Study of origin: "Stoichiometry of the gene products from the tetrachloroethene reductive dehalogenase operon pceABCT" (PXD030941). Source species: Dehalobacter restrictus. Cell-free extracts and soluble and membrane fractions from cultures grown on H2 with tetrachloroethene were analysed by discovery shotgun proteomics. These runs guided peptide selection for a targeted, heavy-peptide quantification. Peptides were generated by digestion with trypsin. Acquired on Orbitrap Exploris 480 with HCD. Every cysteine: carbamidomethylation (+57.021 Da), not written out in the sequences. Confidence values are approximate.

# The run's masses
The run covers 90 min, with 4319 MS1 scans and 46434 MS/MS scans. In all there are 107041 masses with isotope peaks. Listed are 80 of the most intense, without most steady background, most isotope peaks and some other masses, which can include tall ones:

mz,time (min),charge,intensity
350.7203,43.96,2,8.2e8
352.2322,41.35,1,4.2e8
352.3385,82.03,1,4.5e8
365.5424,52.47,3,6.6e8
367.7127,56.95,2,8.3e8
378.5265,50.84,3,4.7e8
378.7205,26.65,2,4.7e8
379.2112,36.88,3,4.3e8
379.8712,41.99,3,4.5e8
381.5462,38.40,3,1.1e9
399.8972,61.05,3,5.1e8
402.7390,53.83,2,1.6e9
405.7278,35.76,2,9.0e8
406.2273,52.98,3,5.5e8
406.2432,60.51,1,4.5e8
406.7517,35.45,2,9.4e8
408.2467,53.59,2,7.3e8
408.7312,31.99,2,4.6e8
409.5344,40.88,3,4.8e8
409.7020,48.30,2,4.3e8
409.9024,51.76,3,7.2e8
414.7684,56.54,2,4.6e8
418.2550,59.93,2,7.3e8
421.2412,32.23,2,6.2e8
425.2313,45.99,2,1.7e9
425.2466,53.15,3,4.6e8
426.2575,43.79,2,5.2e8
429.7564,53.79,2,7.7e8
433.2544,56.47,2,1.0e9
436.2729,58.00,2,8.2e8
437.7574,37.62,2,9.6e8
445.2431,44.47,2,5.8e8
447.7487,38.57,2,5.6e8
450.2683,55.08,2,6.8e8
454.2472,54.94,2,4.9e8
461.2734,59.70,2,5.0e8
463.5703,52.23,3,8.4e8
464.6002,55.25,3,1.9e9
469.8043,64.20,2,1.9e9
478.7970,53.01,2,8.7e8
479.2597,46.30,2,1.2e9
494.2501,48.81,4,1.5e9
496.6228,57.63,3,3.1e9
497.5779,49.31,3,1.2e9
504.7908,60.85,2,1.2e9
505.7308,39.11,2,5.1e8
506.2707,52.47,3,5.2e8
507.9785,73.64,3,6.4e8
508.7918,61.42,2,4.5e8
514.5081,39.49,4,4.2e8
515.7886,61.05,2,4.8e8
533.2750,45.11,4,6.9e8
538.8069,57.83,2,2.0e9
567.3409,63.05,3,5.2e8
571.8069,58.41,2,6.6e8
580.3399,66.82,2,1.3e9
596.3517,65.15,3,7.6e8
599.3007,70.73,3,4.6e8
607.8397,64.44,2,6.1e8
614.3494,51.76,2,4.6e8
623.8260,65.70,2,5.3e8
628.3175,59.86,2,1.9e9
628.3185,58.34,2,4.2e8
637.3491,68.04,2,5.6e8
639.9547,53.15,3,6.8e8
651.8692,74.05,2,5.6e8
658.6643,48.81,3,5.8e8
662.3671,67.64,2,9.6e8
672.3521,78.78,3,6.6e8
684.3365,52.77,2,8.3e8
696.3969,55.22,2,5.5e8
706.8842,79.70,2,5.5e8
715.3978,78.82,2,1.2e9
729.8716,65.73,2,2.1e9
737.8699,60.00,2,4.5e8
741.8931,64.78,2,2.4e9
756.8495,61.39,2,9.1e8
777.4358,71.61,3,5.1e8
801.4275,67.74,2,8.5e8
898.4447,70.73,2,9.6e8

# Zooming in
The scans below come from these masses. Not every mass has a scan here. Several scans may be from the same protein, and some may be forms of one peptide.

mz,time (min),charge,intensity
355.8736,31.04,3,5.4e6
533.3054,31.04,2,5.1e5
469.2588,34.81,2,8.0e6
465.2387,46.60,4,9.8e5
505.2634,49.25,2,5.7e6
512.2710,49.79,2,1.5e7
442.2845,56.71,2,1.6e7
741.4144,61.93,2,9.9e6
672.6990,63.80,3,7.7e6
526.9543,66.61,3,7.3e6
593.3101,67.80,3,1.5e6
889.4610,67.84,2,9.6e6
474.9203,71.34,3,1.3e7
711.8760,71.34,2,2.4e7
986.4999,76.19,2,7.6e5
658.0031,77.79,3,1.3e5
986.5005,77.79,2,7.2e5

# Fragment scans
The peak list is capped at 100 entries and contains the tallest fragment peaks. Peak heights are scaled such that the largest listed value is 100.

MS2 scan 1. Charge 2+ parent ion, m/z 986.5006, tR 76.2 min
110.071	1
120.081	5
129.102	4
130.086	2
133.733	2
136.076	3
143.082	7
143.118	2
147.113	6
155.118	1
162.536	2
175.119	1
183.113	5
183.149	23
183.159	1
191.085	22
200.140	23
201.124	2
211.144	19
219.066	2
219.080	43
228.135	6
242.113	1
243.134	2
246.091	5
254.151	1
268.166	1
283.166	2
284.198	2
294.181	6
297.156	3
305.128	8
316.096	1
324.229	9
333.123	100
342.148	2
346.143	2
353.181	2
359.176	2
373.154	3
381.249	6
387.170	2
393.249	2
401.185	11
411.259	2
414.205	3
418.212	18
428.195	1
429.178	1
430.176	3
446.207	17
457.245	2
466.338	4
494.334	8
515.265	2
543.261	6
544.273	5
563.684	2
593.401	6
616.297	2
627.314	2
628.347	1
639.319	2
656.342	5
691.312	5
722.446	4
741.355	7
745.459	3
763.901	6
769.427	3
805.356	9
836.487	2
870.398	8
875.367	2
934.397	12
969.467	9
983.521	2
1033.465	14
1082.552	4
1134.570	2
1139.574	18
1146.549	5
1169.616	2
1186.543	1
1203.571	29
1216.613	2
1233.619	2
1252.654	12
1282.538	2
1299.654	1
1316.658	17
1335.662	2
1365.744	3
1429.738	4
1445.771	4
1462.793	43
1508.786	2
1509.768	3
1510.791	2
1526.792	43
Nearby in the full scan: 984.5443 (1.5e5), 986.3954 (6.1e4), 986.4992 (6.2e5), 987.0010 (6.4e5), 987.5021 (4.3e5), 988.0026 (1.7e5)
Call: SMNIPILGLVENM[Oxidation]SYFK (0.99)
Source protein: Iron-sulfur cluster carrier protein (GQ588_01685, A0A857DFI4)
Peak assignments: 333.123 -> b3 | 1462.793 -> y13-CH4SO | 219.080 -> b2 | 1526.792 -> y13 | 1203.571 -> y10 | 200.140 -> int. NI-CO | 183.149 -> int. IP-CO | 191.085 -> a2 | 211.144 -> int. IP | 418.212 -> a4 | 1139.574 -> y10-CH4SO | 1316.658 -> y11 | 446.207 -> b4 | 1033.465 -> y8 | 1252.654 -> y11-CH4SO | 934.397 -> y7 | 805.356 -> y6 | 324.229 -> int. IPI | 969.467 -> y8-CH4SO | 870.398 -> y7-CH4SO | 494.334 -> int. PILGL | 305.128 -> a3 | 741.355 -> y6-CH4SO | 543.261 -> b5 | 228.135 -> int. NI | 147.113 -> y1 | 593.401 -> int. PILGLV | 381.249 -> int. PILG | 763.901 -> y13^2 | 294.181 -> y2 | 120.081 -> F immonium | 544.273 -> y4 | 246.091 -> int. MN | 1146.549 -> y9 | 656.342 -> b6 | 691.312 -> y5 | 129.102 -> y1-H2O | 1429.738 -> y12 | 1082.552 -> y9-CH4SO | 1365.744 -> y12-CH4SO | 1509.768 -> y13-NH3 | 136.076 -> Y immonium | 769.427 -> b7 | 1508.786 -> y13-H2O | 627.314 -> y5-CH4SO | 359.176 -> int. MNI | 639.319 -> b6-NH3 | 284.198 -> int. ILG | 457.245 -> y3 | 130.086 -> y1-NH3 | 515.265 -> a5 | 428.195 -> b4-H2O | 316.096 -> b3-NH3 | 429.178 -> b4-NH3 | 1186.543 -> y10-NH3 | 628.347 -> a6

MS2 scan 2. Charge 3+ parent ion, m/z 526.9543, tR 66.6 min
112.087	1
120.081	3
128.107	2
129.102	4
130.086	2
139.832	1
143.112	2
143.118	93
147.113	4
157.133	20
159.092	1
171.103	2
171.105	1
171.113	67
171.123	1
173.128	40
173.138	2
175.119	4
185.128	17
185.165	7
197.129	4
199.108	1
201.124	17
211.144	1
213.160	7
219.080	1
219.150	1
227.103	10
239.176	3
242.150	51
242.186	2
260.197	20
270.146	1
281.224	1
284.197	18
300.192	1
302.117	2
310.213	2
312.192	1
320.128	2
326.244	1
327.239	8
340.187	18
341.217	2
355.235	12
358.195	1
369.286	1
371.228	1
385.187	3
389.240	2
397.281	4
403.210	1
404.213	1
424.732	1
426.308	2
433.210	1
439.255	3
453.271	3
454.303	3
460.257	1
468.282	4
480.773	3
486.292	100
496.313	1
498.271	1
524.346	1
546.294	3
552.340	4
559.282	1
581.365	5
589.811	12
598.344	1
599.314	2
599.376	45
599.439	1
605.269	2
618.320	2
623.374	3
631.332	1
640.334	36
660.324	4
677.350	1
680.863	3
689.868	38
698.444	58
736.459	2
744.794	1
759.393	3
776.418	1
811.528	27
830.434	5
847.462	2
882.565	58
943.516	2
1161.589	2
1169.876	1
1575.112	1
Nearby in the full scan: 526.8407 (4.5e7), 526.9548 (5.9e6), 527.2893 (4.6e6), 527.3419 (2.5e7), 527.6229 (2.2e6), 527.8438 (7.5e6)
Call: SLVTSMLAVTMNRR (0.99)
Source protein: Iron-sulfur cluster carrier protein (GQ588_01685, A0A857DFI4)
Peak assignments: 173.128 -> a2 | 689.868 -> y12^2 | 640.334 -> y11^2 | 201.124 -> b2 | 589.811 -> y10^2 | 830.434 -> y7-NH3 | 175.119 -> y1 | 660.324 -> y5-NH3 | 546.294 -> y9^2 | 480.773 -> y8^2 | 680.863 -> y12-H2O^2 | 759.393 -> y6-NH3 | 847.462 -> y7 | 943.516 -> y8-NH3 | 1161.589 -> y10-NH3 | 559.282 -> y4-NH3 | 677.350 -> y5 | 631.332 -> y11-H2O^2 | 300.192 -> b3 | 112.087 -> R-NH3 immonium | 776.418 -> y6
Another precursor seems to contribute: AVALVLPELK, 2+, precursor 526.84. Ions: 147.113 -> y1 | 171.113 -> b2 | 242.150 -> b3 | 260.197 -> y2 | 355.235 -> b4 | 389.240 -> y3 | 454.303 -> b5 | 486.292 -> y4 | 599.376 -> y5 | 698.444 -> y6 | 811.528 -> y7 | 882.565 -> y8

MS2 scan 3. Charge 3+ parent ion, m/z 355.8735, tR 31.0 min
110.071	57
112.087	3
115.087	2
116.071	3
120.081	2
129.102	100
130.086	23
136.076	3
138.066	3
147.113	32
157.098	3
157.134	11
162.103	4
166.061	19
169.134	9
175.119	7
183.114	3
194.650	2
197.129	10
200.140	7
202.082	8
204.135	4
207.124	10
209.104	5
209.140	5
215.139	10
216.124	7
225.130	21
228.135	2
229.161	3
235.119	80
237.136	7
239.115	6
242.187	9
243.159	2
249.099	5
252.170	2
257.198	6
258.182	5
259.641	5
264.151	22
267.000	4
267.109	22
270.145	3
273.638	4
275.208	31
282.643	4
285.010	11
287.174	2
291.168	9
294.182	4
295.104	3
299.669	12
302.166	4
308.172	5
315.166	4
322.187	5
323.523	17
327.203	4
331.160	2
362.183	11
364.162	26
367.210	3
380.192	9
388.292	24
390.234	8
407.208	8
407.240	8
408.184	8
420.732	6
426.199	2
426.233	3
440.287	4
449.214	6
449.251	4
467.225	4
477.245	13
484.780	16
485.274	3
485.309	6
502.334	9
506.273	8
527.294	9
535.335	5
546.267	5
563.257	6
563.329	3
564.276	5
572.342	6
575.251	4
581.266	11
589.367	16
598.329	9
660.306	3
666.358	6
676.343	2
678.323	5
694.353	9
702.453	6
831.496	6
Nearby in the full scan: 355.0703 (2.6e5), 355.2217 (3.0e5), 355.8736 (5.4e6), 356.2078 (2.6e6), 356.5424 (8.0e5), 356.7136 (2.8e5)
Call: PHELSNIKK (0.99)
Source protein: Iron-sulfur cluster carrier protein (GQ588_01685, A0A857DFI4)
Peak assignments: 129.102 -> y1-H2O | 235.119 -> b2 | 110.071 -> H immonium | 147.113 -> y1 | 275.208 -> y2 | 364.162 -> b3 | 388.292 -> y3 | 130.086 -> y1-NH3 | 267.109 -> int. HE | 323.523 -> y8^3 | 484.780 -> y8^2 | 589.367 -> y5 | 477.245 -> b4 | 362.183 -> int. HEL-H2O | 207.124 -> a2 | 380.192 -> int. HEL | 502.334 -> y4 | 242.187 -> int. IK | 202.082 -> int. SN | 200.140 -> int. NI-CO | 572.342 -> y5-NH3 | 831.496 -> y7 | 257.198 -> y2-H2O | 239.115 -> int. HE-CO | 702.453 -> y6 | 485.309 -> y4-NH3 | 678.323 -> b6 | 249.099 -> int. HE-H2O | 546.267 -> b5-H2O | 258.182 -> y2-NH3 | 564.276 -> b5 | 449.251 -> a4 | 467.225 -> int. HELS | 315.166 -> int. LSN | 282.643 -> b5^2 | 273.638 -> b5-H2O^2 | 660.306 -> b6-H2O | 228.135 -> int. NI | 194.650 -> y3^2 | 243.159 -> y4-NH3^2

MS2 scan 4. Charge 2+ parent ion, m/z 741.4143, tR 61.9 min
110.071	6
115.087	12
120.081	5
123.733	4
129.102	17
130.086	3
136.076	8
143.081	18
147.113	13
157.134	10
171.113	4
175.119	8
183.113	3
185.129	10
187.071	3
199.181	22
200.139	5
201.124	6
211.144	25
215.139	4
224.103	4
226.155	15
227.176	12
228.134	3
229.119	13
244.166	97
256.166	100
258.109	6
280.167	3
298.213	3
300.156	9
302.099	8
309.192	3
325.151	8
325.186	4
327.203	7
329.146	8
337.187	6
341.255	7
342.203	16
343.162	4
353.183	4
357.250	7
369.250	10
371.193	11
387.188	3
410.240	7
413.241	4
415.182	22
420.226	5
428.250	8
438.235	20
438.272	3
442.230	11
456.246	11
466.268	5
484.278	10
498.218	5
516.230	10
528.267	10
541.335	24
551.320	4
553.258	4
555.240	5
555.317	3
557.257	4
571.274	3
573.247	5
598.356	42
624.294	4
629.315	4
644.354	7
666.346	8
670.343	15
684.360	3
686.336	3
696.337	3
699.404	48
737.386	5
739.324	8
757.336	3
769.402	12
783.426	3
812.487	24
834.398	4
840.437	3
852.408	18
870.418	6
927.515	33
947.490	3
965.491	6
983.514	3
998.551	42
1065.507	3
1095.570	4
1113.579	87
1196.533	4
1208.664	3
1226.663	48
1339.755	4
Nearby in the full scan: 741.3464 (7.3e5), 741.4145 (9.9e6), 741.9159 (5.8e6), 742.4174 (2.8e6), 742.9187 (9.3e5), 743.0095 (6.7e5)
Call: AAILDADITGPSIPK (0.99)
Source protein: Iron-sulfur cluster carrier protein (GQ588_01685, A0A857DFI4)
Peak assignments: 256.166 -> b3 | 244.166 -> y2 | 1113.579 -> y11 | 1226.663 -> y12 | 699.404 -> y7 | 598.356 -> y6 | 998.551 -> y10 | 927.515 -> y9 | 211.144 -> int. IP | 541.335 -> y5 | 812.487 -> y8 | 199.181 -> int. IL-CO | 415.182 -> int. LDAD | 143.081 -> b2 | 129.102 -> y1-H2O | 342.203 -> int. ILD | 226.155 -> y2-H2O | 670.343 -> b7 | 147.113 -> y1 | 229.119 -> int. LD | 115.087 -> a2 | 227.176 -> int. IL | 157.134 -> int. AI-CO | 185.129 -> int. AI | 369.250 -> b4 | 484.278 -> b5 | 300.156 -> int. LDA | 302.099 -> int. DAD | 341.255 -> a4 | 357.250 -> y3 | 201.124 -> int. SI | 466.268 -> b5-H2O | 1095.570 -> y11-H2O | 343.162 -> int. TGPS | 413.241 -> int. AILD | 215.139 -> int. IT | 1339.755 -> y13 | 555.317 -> b6 | 298.213 -> int. AIL | 187.071 -> int. DA | 130.086 -> y1-NH3 | 783.426 -> b8 | 183.113 -> int. SI-H2O | 387.188 -> int. DITG

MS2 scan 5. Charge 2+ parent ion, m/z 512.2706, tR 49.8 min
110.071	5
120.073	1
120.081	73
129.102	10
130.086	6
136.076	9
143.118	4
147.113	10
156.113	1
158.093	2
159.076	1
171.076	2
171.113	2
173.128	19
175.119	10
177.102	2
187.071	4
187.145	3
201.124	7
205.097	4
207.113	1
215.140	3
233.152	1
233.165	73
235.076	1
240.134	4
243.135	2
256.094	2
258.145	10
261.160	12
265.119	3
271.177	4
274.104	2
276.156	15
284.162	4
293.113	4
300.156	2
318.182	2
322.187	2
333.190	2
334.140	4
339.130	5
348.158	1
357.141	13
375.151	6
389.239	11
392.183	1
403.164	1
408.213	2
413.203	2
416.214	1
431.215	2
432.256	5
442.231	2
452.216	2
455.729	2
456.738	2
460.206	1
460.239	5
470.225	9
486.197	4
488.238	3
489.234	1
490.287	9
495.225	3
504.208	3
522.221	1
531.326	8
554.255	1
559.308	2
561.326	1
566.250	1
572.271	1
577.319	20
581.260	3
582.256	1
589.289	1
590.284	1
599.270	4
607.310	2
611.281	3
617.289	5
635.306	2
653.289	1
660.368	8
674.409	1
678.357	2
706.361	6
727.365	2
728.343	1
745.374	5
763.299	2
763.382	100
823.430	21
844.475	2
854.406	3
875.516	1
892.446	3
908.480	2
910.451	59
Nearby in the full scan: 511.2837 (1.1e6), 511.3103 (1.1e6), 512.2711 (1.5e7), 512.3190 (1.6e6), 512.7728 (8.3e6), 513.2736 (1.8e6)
Call: IFGESTIEK (0.99)
Source protein: Iron-sulfur cluster carrier protein (GQ588_01685, A0A857DFI4)
Peak assignments: 763.382 -> y7 | 233.165 -> a2 | 120.081 -> F immonium | 910.451 -> y8 | 577.319 -> y5 | 276.156 -> y2 | 261.160 -> b2 | 389.239 -> y3 | 129.102 -> y1-H2O | 147.113 -> y1 | 258.145 -> y2-H2O | 490.287 -> y4 | 706.361 -> y6 | 130.086 -> y1-NH3 | 375.151 -> int. GEST | 617.289 -> b6-H2O | 745.374 -> y7-H2O | 205.097 -> int. FG | 187.071 -> int. GE | 334.140 -> int. FGE | 892.446 -> y8-H2O | 215.140 -> int. TI | 187.145 -> int. TI-CO | 256.094 -> int. GES-H2O | 243.135 -> int. IE | 635.306 -> b6 | 559.308 -> y5-H2O | 318.182 -> b3 | 607.310 -> a6 | 177.102 -> int. FG-CO | 274.104 -> int. GES | 455.729 -> y8^2 | 431.215 -> int. ESTI | 159.076 -> int. GE-CO
Another precursor seems to contribute: TVYEVVTGR, 2+, precursor 512.28. Ions: 175.119 -> y1 | 201.124 -> b2 | 333.190 -> y3 | 432.256 -> y4 | 531.326 -> y5 | 660.368 -> y6 | 823.430 -> y7

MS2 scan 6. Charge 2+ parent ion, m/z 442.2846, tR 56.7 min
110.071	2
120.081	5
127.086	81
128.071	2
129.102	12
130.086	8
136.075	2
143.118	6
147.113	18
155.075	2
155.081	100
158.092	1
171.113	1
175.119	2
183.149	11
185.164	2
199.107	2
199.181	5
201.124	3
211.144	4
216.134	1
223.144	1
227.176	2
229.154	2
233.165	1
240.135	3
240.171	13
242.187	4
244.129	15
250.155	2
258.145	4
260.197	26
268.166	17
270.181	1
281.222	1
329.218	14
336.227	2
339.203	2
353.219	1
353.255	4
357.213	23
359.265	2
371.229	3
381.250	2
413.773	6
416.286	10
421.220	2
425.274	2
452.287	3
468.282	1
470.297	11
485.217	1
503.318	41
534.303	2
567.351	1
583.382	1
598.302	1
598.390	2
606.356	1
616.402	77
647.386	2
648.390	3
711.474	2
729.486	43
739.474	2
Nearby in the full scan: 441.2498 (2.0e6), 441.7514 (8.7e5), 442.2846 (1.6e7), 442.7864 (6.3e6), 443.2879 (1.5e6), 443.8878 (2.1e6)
Call: GPILSGVIK (0.99)
Source protein: Iron-sulfur cluster carrier protein (GQ588_01685, A0A857DFI4)
Peak assignments: 155.081 -> b2 | 127.086 -> a2 | 616.402 -> y6 | 729.486 -> y7 | 503.318 -> y5 | 260.197 -> y2 | 357.213 -> int. LSGV | 147.113 -> y1 | 268.166 -> b3 | 244.129 -> int. SGV | 240.171 -> a3 | 129.102 -> y1-H2O | 183.149 -> int. PI-CO | 416.286 -> y4 | 130.086 -> y1-NH3 | 413.773 -> y8^2 | 199.181 -> int. IL-CO | 211.144 -> int. PI | 258.145 -> int. LSG | 242.187 -> y2-H2O | 353.255 -> a4 | 240.135 -> int. LSG-H2O | 201.124 -> int. LS | 371.229 -> int. ILSG | 227.176 -> int. IL | 359.265 -> y3 | 598.390 -> y6-H2O | 381.250 -> b4 | 250.155 -> b3-H2O | 711.474 -> y7-H2O | 270.181 -> int. GVI | 468.282 -> b5 | 567.351 -> int. PILSGV | 606.356 -> b7-H2O

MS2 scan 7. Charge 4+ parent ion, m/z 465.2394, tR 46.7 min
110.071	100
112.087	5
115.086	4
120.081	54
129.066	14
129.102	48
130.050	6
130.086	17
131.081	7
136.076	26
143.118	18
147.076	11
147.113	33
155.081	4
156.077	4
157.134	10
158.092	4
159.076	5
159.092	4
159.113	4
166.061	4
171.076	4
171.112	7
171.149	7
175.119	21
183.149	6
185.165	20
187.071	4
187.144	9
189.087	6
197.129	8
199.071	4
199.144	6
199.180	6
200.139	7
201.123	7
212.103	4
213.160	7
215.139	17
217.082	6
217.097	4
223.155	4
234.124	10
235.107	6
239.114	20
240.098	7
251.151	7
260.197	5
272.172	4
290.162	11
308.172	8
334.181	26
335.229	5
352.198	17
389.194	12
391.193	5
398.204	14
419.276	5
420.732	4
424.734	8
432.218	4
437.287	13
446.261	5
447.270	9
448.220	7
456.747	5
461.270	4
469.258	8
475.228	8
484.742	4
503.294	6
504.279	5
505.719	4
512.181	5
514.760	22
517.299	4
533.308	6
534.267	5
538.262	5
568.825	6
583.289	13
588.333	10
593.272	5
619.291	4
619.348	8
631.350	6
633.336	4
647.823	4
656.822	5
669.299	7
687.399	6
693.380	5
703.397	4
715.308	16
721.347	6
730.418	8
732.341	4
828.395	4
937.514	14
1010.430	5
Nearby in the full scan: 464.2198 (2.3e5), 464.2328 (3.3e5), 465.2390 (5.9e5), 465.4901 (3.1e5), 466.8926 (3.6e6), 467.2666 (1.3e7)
Call: EQTDFTAKPHELSNIK (0.99)
Source protein: Iron-sulfur cluster carrier protein (GQ588_01685, A0A857DFI4)
Peak assignments: 110.071 -> H immonium | 120.081 -> F immonium | 129.102 -> y1-H2O | 147.113 -> y1 | 130.086 -> y1-NH3 | 352.198 -> y6^2 | 937.514 -> y8 | 469.258 -> y8^2 | 619.348 -> y11^2 | 240.098 -> b2-H2O | 568.825 -> y10^2 | 533.308 -> y9^2 | 260.197 -> y2 | 420.732 -> y7^2 | 703.397 -> y6 | 461.270 -> y4

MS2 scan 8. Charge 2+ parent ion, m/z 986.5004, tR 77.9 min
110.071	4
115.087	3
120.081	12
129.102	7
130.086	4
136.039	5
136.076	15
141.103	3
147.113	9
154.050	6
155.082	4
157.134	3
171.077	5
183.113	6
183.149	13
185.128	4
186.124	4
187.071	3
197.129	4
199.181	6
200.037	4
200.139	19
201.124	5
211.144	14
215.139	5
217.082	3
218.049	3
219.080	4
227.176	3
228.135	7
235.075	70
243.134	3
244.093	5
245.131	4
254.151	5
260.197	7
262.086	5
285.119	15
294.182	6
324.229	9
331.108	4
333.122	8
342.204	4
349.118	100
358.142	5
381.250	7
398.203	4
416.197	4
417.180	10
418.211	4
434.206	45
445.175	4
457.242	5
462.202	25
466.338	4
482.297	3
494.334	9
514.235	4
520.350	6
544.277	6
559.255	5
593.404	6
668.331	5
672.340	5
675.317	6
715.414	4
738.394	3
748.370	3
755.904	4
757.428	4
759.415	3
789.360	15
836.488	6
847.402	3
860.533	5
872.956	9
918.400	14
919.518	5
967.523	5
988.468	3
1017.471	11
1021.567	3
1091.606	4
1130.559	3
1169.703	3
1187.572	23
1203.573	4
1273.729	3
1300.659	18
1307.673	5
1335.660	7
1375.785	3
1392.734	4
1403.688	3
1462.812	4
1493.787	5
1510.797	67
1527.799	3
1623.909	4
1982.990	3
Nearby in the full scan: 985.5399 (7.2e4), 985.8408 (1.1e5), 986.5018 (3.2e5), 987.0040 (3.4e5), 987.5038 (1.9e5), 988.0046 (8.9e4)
Same precursor as scan 1, but 2 min later. A modification may sit on another residue here, which would move the fragments between the two sites. Recurring here: that scan's y1, y2, y3 and y4.
Call: SM[Oxidation]NIPILGLVENMSYFK (0.99)
Source protein: Iron-sulfur cluster carrier protein (GQ588_01685, A0A857DFI4)
Peak assignments: 349.118 -> b3 | 235.075 -> b2 | 1510.797 -> y13 | 434.206 -> a4 | 462.202 -> b4 | 1187.572 -> y10 | 200.139 -> int. NI-CO | 1300.659 -> y11 | 136.076 -> Y immonium | 285.119 -> b3-CH4SO | 789.360 -> y6 | 211.144 -> int. IP | 918.400 -> y7 | 183.149 -> int. IP-CO | 120.081 -> F immonium | 1017.471 -> y8 | 494.334 -> int. PILGL | 324.229 -> int. IPI | 147.113 -> y1 | 333.122 -> int. NMS | 129.102 -> y1-H2O | 228.135 -> int. NI | 381.250 -> int. PILG | 675.317 -> y5 | 294.182 -> y2 | 593.404 -> int. PILGLV | 544.277 -> y4 | 199.181 -> int. IL-CO | 244.093 -> int. EN | 559.255 -> b5 | 457.242 -> y3 | 171.077 -> b2-CH4SO | 262.086 -> int. M[Oxidation]N | 672.340 -> b6 | 445.175 -> b4-NH3 | 219.080 -> int. MS | 342.204 -> int. LVE | 331.108 -> b3-H2O | 130.086 -> y1-NH3 | 755.904 -> y13^2 | 398.203 -> b4-CH4SO | 1130.559 -> y9 | 227.176 -> int. IL

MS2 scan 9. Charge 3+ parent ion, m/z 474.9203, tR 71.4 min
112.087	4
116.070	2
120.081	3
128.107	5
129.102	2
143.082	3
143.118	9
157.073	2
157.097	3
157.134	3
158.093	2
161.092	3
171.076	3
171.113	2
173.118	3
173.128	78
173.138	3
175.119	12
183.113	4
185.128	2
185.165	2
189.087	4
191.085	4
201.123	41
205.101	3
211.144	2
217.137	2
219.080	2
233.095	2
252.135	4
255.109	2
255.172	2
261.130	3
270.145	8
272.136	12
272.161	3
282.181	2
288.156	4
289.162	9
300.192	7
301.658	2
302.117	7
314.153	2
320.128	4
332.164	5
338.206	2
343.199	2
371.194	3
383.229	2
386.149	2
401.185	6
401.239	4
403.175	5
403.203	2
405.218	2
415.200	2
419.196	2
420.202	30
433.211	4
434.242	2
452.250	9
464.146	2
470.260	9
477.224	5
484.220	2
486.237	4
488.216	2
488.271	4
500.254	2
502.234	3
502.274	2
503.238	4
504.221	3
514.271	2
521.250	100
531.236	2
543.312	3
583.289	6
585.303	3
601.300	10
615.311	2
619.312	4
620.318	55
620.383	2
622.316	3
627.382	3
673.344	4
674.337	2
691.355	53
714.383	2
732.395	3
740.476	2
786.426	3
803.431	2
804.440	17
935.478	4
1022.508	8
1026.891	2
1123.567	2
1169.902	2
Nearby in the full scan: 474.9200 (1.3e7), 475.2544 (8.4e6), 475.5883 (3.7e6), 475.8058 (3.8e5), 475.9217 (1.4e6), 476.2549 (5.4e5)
Compared with scan 2, the neutral mass is about 156.10 Da lighter. Recurring here: scan 2's b2, b3 and y1. Moved by the same mass: that scan's y5 to 521.250 (y4 here), y6 to 620.318 (y5 here), y7 to 691.355 (y6 here).
Call: SLVTSMLAVTMNR (0.99)
Source protein: Iron-sulfur cluster carrier protein (GQ588_01685, A0A857DFI4)
Peak assignments: 521.250 -> y4 | 173.128 -> a2 | 620.318 -> y5 | 691.355 -> y6 | 201.123 -> b2 | 420.202 -> y3 | 804.440 -> y7 | 272.136 -> y2-NH3 | 175.119 -> y1 | 601.300 -> b6-H2O | 470.260 -> b5-H2O | 289.162 -> y2 | 143.118 -> int. AV-CO | 270.145 -> int. VTS-H2O | 1022.508 -> y9 | 302.117 -> int. TSM-H2O | 300.192 -> b3 | 403.175 -> y3-NH3 | 332.164 -> int. SML | 488.271 -> b5 | 433.211 -> int. TSML | 935.478 -> y8 | 401.239 -> b4 | 673.344 -> y6-H2O | 288.156 -> int. VTS | 320.128 -> int. TSM | 503.238 -> y4-H2O | 191.085 -> int. SM-CO | 619.312 -> b6 | 189.087 -> int. TS | 183.113 -> b2-H2O | 112.087 -> R-NH3 immonium | 504.221 -> y4-NH3 | 732.395 -> b7 | 786.426 -> y7-H2O | 205.101 -> int. TM-CO | 161.092 -> int. TS-CO | 261.130 -> y4^2 | 157.134 -> int. LA-CO | 171.076 -> int. TS-H2O | 272.161 -> int. AVT | 171.113 -> int. AV | 383.229 -> b4-H2O | 158.093 -> y1-NH3 | 219.080 -> int. SM | 714.383 -> b7-H2O | 403.203 -> int. SMLA | 419.196 -> int. VTSM | 185.128 -> int. LA | 314.153 -> int. SML-H2O | 233.095 -> int. TM | 803.431 -> b8 | 282.181 -> b3-H2O | 1123.567 -> y10 | 301.658 -> y5-H2O^2

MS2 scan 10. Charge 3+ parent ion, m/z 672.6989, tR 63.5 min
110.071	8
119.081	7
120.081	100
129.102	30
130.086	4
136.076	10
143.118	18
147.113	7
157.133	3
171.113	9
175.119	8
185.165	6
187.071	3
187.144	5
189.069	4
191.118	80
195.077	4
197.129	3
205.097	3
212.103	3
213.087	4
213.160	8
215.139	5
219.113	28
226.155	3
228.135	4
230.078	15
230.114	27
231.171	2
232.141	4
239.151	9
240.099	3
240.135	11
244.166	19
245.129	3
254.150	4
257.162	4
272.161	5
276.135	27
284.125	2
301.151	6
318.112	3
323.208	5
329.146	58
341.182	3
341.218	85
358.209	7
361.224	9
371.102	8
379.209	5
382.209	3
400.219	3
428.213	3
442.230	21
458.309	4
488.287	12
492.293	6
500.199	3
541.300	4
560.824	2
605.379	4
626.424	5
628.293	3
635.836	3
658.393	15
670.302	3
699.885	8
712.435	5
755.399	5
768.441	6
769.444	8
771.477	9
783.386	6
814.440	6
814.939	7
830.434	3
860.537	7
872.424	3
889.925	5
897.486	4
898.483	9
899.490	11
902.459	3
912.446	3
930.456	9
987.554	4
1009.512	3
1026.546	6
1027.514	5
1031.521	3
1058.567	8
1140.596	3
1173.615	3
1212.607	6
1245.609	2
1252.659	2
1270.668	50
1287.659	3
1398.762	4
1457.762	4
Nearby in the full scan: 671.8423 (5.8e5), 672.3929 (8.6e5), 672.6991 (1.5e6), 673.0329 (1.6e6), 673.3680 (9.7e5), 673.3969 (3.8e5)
Call: AFGITQKPDASELGLFPPK (0.99)
Source protein: Iron-sulfur cluster carrier protein (GQ588_01685, A0A857DFI4)
Peak assignments: 120.081 -> F immonium | 341.218 -> y3 | 191.118 -> a2 | 1270.668 -> y12 | 129.102 -> y1-H2O | 219.113 -> b2 | 276.135 -> b3 | 230.114 -> int. TQ | 244.166 -> y2 | 658.393 -> y6 | 488.287 -> y4 | 899.490 -> y17^2 | 771.477 -> y7 | 171.113 -> y3^2 | 699.885 -> y13^2 | 147.113 -> y1 | 358.209 -> int. TQK | 814.939 -> y15^2 iso1 | 814.440 -> y15^2 | 215.139 -> int. IT | 272.161 -> int. GIT | 187.144 -> int. IT-CO | 323.208 -> y3-H2O | 755.399 -> y14-NH3^2 | 987.554 -> y9 | 257.162 -> int. QK | 254.150 -> int. GIT-H2O | 213.087 -> int. PD | 1398.762 -> y13 | 130.086 -> y1-NH3 | 341.182 -> int. KPD | 1173.615 -> y11 | 400.219 -> int. GITQ | 635.836 -> y12^2 | 245.129 -> int. FP | 500.199 -> int. PDASE | 212.103 -> int. TQ-H2O | 226.155 -> y2-H2O | 205.097 -> int. FG | 187.071 -> int. DA | 197.129 -> int. IT-H2O | 1245.609 -> b12 | 284.125 -> int. PDA | 1252.659 -> y12-H2O

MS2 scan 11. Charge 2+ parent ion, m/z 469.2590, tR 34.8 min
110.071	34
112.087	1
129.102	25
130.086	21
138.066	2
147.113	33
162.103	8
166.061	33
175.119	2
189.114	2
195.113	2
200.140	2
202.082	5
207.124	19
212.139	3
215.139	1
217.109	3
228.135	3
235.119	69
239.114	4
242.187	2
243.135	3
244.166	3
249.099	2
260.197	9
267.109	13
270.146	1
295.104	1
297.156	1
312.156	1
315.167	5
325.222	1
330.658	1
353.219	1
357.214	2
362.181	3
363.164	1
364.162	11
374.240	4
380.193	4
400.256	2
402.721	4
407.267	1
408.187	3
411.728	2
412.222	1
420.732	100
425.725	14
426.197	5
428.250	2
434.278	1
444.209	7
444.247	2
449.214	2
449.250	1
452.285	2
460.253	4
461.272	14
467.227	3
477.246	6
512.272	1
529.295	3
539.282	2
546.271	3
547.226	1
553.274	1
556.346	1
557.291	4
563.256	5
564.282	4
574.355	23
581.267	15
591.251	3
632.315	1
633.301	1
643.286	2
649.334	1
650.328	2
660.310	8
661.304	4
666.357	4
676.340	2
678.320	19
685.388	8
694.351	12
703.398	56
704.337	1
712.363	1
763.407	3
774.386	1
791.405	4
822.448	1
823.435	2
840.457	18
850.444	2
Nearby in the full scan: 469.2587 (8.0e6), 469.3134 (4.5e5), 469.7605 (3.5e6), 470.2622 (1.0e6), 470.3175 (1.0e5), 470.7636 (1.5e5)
Relative to scan 3, this peptide measures about 128.10 Da lighter. The peaks in common include that scan's b2, b3, b4, b5, b6 and y1. Moved by the same mass: scan 3's y3 to 260.197 (y2 here), y4 to 374.240 (y3 here), y5 to 461.272 (y4 here), y6 to 574.355 (y5 here), y7 to 703.398 (y6 here).
Call: PHELSNIK (0.99)
Source protein: Iron-sulfur cluster carrier protein (GQ588_01685, A0A857DFI4)
Peak assignments: 420.732 -> y7^2 | 235.119 -> b2 | 703.398 -> y6 | 110.071 -> H immonium | 147.113 -> y1 | 129.102 -> y1-H2O | 574.355 -> y5 | 130.086 -> y1-NH3 | 207.124 -> a2 | 678.320 -> b6 | 840.457 -> y7 | 461.272 -> y4 | 267.109 -> int. HE | 364.162 -> b3 | 260.197 -> y2 | 685.388 -> y6-H2O | 660.310 -> b6-H2O | 444.209 -> int. ELSN | 477.246 -> b4 | 202.082 -> int. SN | 315.167 -> int. LSN | 374.240 -> y3 | 564.282 -> b5 | 380.193 -> int. HEL | 460.253 -> precursor-H2O^2 | 791.405 -> b7 | 239.114 -> int. HE-CO | 362.181 -> int. HEL-H2O | 467.227 -> int. HELS | 217.109 -> b2-H2O | 228.135 -> int. NI | 546.271 -> b5-H2O | 763.407 -> a7 | 243.135 -> int. EL | 411.728 -> y7-H2O^2 | 249.099 -> int. HE-H2O | 357.214 -> y3-NH3 | 444.247 -> y4-NH3 | 242.187 -> y2-H2O | 650.328 -> a6 | 200.140 -> int. NI-CO | 428.250 -> int. LSNI | 823.435 -> y7-NH3 | 556.346 -> y5-H2O | 412.222 -> y7-NH3^2 | 330.658 -> b6-H2O^2 | 215.139 -> int. EL-CO | 449.250 -> a4 | 297.156 -> int. LSN-H2O | 822.448 -> y7-H2O

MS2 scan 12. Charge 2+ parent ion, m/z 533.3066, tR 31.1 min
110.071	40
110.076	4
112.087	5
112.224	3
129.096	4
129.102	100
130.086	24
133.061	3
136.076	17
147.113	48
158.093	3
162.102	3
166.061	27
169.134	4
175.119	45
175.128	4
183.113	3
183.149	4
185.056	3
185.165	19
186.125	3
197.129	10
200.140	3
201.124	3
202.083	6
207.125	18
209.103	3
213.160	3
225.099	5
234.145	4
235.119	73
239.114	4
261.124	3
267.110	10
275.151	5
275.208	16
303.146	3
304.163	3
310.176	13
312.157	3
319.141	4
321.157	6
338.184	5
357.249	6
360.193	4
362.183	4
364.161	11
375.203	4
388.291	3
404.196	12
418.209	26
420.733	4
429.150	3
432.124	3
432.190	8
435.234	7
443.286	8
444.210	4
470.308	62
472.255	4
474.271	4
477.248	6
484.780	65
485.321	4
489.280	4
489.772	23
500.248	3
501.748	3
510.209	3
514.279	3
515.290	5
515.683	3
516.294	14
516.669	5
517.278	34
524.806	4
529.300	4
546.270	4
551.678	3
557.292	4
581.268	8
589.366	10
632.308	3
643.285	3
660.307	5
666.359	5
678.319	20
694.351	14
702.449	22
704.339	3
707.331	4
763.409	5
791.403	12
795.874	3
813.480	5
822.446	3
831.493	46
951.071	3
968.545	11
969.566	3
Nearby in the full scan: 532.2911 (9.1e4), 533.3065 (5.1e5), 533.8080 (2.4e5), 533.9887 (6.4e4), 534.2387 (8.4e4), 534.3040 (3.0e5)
Same neutral mass as scan 3, at another charge and at about the same time. The peaks in common include scan 3's b6, y1, y2, y3, y5, y6, y7 and y8^2.
Call: PHELSNIKK (0.99)
Source protein: Iron-sulfur cluster carrier protein (GQ588_01685, A0A857DFI4)
Peak assignments: 129.102 -> y1-H2O | 235.119 -> b2 | 484.780 -> y8^2 | 147.113 -> y1 | 831.493 -> y7 | 110.071 -> H immonium | 130.086 -> y1-NH3 | 702.449 -> y6 | 678.319 -> b6 | 207.125 -> a2 | 275.208 -> y2 | 791.403 -> b7 | 968.545 -> y8 | 364.161 -> b3 | 589.366 -> y5 | 477.248 -> b4 | 763.409 -> a7 | 813.480 -> y7-H2O | 660.307 -> b6-H2O | 444.210 -> int. ELSN | 546.270 -> b5-H2O | 388.291 -> y3

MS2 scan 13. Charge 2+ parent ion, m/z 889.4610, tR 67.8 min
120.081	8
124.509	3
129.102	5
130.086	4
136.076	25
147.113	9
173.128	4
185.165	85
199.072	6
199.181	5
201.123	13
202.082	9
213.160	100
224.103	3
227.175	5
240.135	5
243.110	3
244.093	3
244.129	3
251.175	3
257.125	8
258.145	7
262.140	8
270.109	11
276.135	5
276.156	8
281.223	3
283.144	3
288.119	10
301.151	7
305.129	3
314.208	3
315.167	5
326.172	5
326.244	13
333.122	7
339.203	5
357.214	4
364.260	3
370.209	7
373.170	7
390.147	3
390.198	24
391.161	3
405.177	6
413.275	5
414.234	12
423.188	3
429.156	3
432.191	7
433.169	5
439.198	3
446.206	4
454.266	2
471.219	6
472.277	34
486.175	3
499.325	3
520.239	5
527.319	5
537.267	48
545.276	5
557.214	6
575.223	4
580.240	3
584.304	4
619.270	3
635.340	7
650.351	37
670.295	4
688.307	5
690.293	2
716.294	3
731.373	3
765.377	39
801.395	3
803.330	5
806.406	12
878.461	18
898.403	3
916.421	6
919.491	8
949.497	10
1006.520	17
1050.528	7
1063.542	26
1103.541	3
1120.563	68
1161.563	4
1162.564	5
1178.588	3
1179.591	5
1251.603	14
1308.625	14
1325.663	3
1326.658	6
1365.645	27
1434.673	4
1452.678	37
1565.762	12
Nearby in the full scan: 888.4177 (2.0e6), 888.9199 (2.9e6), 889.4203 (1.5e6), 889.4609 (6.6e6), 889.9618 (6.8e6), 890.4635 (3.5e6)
Call: VIISGGMGGGAIDIFNEK (0.99)
Source protein: a variant or close relative of Iron-sulfur cluster carrier protein (GQ588_01685, A0A857DFI4)
Peak assignments: 213.160 -> b2 | 185.165 -> a2 | 1120.563 -> y11 | 537.267 -> y4 | 765.377 -> y6 | 1452.678 -> y15 | 650.351 -> y5 | 1365.645 -> y14 | 1063.542 -> y10 | 390.198 -> y3 | 878.461 -> y7 | 1006.520 -> y9 | 1308.625 -> y13 | 1251.603 -> y12 | 201.123 -> int. IS | 326.244 -> b3 | 1565.762 -> y16 | 949.497 -> y8 | 202.082 -> int. SGG | 147.113 -> y1 | 276.156 -> y2 | 120.081 -> F immonium | 373.170 -> y3-NH3 | 258.145 -> y2-H2O | 333.122 -> int. SGGM | 129.102 -> y1-H2O | 413.275 -> b4 | 315.167 -> int. ISGG | 199.181 -> int. II-CO | 527.319 -> b6 | 520.239 -> y4-NH3 | 227.175 -> int. II | 173.128 -> int. IS-CO | 130.086 -> y1-NH3 | 1434.673 -> y15-H2O | 499.325 -> a6 | 243.110 -> int. GGGA | 314.208 -> int. IIS | 244.093 -> int. NE | 1103.541 -> y11-NH3 | 391.161 -> int. FNE

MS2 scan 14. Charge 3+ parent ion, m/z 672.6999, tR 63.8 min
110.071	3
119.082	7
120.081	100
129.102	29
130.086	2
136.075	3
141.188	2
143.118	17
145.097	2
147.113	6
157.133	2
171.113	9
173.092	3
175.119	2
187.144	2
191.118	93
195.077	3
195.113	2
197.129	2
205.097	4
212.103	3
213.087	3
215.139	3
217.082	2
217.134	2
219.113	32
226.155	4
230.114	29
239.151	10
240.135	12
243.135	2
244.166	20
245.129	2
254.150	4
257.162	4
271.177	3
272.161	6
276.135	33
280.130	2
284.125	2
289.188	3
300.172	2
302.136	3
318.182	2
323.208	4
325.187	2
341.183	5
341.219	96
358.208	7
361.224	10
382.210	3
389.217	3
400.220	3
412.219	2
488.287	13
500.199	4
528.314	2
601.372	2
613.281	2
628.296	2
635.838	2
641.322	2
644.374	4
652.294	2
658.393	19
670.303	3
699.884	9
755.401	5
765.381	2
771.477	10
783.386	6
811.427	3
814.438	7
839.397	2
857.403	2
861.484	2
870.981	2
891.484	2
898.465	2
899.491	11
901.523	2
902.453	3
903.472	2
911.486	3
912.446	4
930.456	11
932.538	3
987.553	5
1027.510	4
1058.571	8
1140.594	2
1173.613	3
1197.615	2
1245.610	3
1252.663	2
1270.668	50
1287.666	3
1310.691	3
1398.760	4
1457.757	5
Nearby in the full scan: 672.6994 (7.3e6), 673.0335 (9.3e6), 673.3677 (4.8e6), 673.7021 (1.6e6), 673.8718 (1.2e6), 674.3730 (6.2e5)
Same precursor as scan 10 and at about the same time. The peaks in common include scan 10's y9, y11, y12, y12^2, y13, y13^2, y15^2 and y17^2.
Call: AFGITQKPDASELGLFPPK (0.99)
Source protein: Iron-sulfur cluster carrier protein (GQ588_01685, A0A857DFI4)
Peak assignments: 120.081 -> F immonium | 341.219 -> y3 | 191.118 -> a2 | 1270.668 -> y12 | 276.135 -> b3 | 219.113 -> b2 | 129.102 -> y1-H2O | 230.114 -> int. TQ | 244.166 -> y2 | 658.393 -> y6 | 488.287 -> y4 | 899.491 -> y17^2 | 771.477 -> y7 | 361.224 -> a4 | 699.884 -> y13^2 | 171.113 -> y3^2 | 814.438 -> y15^2 | 358.208 -> int. TQK | 147.113 -> y1 | 272.161 -> int. GIT | 987.553 -> y9 | 755.401 -> y14-NH3^2 | 341.183 -> int. KPD | 257.162 -> int. QK | 254.150 -> int. GIT-H2O | 205.097 -> int. FG | 500.199 -> int. PDASE | 1398.760 -> y13 | 226.155 -> y2-H2O | 323.208 -> y3-H2O | 212.103 -> int. TQ-H2O | 1173.613 -> y11 | 215.139 -> int. IT | 400.220 -> int. GITQ | 389.217 -> b4 | 213.087 -> int. PD | 1245.610 -> b12 | 635.838 -> y12^2 | 1252.663 -> y12-H2O | 613.281 -> int. PDASEL | 318.182 -> int. FGI | 197.129 -> int. IT-H2O | 217.134 -> int. FP-CO | 412.219 -> int. KPDA | 187.144 -> int. IT-CO | 130.086 -> y1-NH3 | 870.981 -> y16^2 | 243.135 -> int. EL | 245.129 -> int. FP | 284.125 -> int. PDA | 217.082 -> int. SE | 601.372 -> y5 | 195.113 -> int. PP

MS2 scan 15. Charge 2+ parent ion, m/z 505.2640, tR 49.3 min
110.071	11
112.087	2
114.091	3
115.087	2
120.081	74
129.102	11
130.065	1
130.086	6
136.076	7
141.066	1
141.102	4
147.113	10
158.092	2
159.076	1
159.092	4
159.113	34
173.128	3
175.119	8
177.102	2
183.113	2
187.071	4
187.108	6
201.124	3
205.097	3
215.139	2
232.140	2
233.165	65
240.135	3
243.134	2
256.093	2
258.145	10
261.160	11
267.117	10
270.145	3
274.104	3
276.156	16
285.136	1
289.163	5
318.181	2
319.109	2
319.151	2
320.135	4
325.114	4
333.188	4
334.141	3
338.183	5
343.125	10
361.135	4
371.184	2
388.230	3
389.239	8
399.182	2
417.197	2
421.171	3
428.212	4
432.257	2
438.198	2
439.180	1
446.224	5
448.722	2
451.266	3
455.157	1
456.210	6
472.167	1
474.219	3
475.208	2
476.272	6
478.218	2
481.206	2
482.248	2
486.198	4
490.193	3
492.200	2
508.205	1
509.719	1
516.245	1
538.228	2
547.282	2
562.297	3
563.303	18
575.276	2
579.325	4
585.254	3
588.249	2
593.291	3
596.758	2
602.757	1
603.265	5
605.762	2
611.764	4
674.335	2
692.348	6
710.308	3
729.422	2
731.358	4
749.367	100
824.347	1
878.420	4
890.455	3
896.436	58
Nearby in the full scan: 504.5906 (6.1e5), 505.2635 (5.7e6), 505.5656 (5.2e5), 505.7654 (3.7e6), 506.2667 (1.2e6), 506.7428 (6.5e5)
Call: IFGESSIEK (0.99)
Source protein: a variant or close relative of Iron-sulfur cluster carrier protein (GQ588_01685, A0A857DFI4)
Peak assignments: 749.367 -> y7 | 120.081 -> F immonium | 233.165 -> a2 | 896.436 -> y8 | 563.303 -> y5 | 276.156 -> y2 | 129.102 -> y1-H2O | 261.160 -> b2 | 147.113 -> y1 | 258.145 -> y2-H2O | 389.239 -> y3 | 692.348 -> y6 | 476.272 -> y4 | 130.086 -> y1-NH3 | 361.135 -> int. GESS | 731.358 -> y7-H2O | 187.071 -> int. GE | 878.420 -> y8-H2O | 205.097 -> int. FG | 201.124 -> int. SI | 274.104 -> int. GES | 421.171 -> int. FGES | 173.128 -> int. SI-CO | 334.141 -> int. FGE | 177.102 -> int. FG-CO | 318.181 -> b3 | 448.722 -> y8^2 | 243.134 -> int. IE | 674.335 -> y6-H2O | 215.139 -> int. IE-CO | 256.093 -> int. GES-H2O | 417.197 -> int. ESSI | 183.113 -> int. SI-H2O | 159.076 -> int. GE-CO | 516.245 -> b5-H2O

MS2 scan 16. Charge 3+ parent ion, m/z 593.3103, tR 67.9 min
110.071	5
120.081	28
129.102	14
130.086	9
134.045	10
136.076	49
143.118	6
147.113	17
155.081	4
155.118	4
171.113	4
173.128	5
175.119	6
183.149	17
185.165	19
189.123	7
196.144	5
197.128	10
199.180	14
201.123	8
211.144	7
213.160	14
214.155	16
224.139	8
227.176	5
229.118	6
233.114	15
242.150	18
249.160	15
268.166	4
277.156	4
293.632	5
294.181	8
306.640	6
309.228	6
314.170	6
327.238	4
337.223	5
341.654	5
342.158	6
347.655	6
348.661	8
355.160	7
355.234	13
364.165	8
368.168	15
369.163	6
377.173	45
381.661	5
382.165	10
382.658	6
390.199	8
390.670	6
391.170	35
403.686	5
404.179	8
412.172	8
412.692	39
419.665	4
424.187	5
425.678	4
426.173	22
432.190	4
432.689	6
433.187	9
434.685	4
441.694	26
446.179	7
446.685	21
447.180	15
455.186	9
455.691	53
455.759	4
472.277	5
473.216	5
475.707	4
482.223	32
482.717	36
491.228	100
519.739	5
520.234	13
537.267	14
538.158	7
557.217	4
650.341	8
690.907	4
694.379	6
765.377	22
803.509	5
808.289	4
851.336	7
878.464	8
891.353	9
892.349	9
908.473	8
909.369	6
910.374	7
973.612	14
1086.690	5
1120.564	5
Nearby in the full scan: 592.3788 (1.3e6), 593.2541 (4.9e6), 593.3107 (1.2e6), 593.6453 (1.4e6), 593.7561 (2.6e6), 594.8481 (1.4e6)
The same neutral mass as scan 13, in a different charge state and at about the same time. The peaks in common include scan 13's b2, y1, y3, y4, y6, y7 and y11.
Call: VIISGGMGGGAIDIFNEK (0.90)
Source protein: a variant or close relative of Iron-sulfur cluster carrier protein (GQ588_01685, A0A857DFI4)
Peak assignments: 120.081 -> F immonium | 765.377 -> y6 | 185.165 -> a2 | 147.113 -> y1 | 213.160 -> b2 | 129.102 -> y1-H2O | 537.267 -> y4 | 130.086 -> y1-NH3 | 878.464 -> y7 | 390.199 -> y3 | 1120.564 -> y11

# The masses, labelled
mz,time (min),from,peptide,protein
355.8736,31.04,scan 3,PHELSNIKK,Iron-sulfur cluster carrier protein (A0A857DFI4)
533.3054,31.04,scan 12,PHELSNIKK,Iron-sulfur cluster carrier protein (A0A857DFI4)
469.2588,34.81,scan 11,PHELSNIK,Iron-sulfur cluster carrier protein (A0A857DFI4)
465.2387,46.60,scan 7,EQTDFTAKPHELSNIK,Iron-sulfur cluster carrier protein (A0A857DFI4)
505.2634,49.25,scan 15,IFGESSIEK,a variant or close relative of Iron-sulfur cluster carrier protein (A0A857DFI4)
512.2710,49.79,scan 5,IFGESTIEK,Iron-sulfur cluster carrier protein (A0A857DFI4)
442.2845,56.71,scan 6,GPILSGVIK,Iron-sulfur cluster carrier protein (A0A857DFI4)
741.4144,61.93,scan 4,AAILDADITGPSIPK,Iron-sulfur cluster carrier protein (A0A857DFI4)
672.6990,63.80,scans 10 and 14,AFGITQKPDASELGLFPPK,Iron-sulfur cluster carrier protein (A0A857DFI4)
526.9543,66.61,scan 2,SLVTSMLAVTMNRR,Iron-sulfur cluster carrier protein (A0A857DFI4)
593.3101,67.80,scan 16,VIISGGMGGGAIDIFNEK,a variant or close relative of Iron-sulfur cluster carrier protein (A0A857DFI4)
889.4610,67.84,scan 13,VIISGGMGGGAIDIFNEK,a variant or close relative of Iron-sulfur cluster carrier protein (A0A857DFI4)
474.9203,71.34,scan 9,SLVTSMLAVTMNR,Iron-sulfur cluster carrier protein (A0A857DFI4)
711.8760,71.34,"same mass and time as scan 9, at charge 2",SLVTSMLAVTMNR,Iron-sulfur cluster carrier protein (A0A857DFI4)
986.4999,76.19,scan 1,SMNIPILGLVENM[Oxidation]SYFK,Iron-sulfur cluster carrier protein (A0A857DFI4)
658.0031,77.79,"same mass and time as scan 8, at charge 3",SM[Oxidation]NIPILGLVENMSYFK,Iron-sulfur cluster carrier protein (A0A857DFI4)
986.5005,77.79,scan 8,SM[Oxidation]NIPILGLVENMSYFK,Iron-sulfur cluster carrier protein (A0A857DFI4)

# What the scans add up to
- Scans 1, 2, 3, 4, 5, 6, 7, 8, 9, 10, 11, 12, 13, 14, 15 and 16: 12 peptides of Iron-sulfur cluster carrier protein (GQ588_01685, A0A857DFI4) or of its close relatives.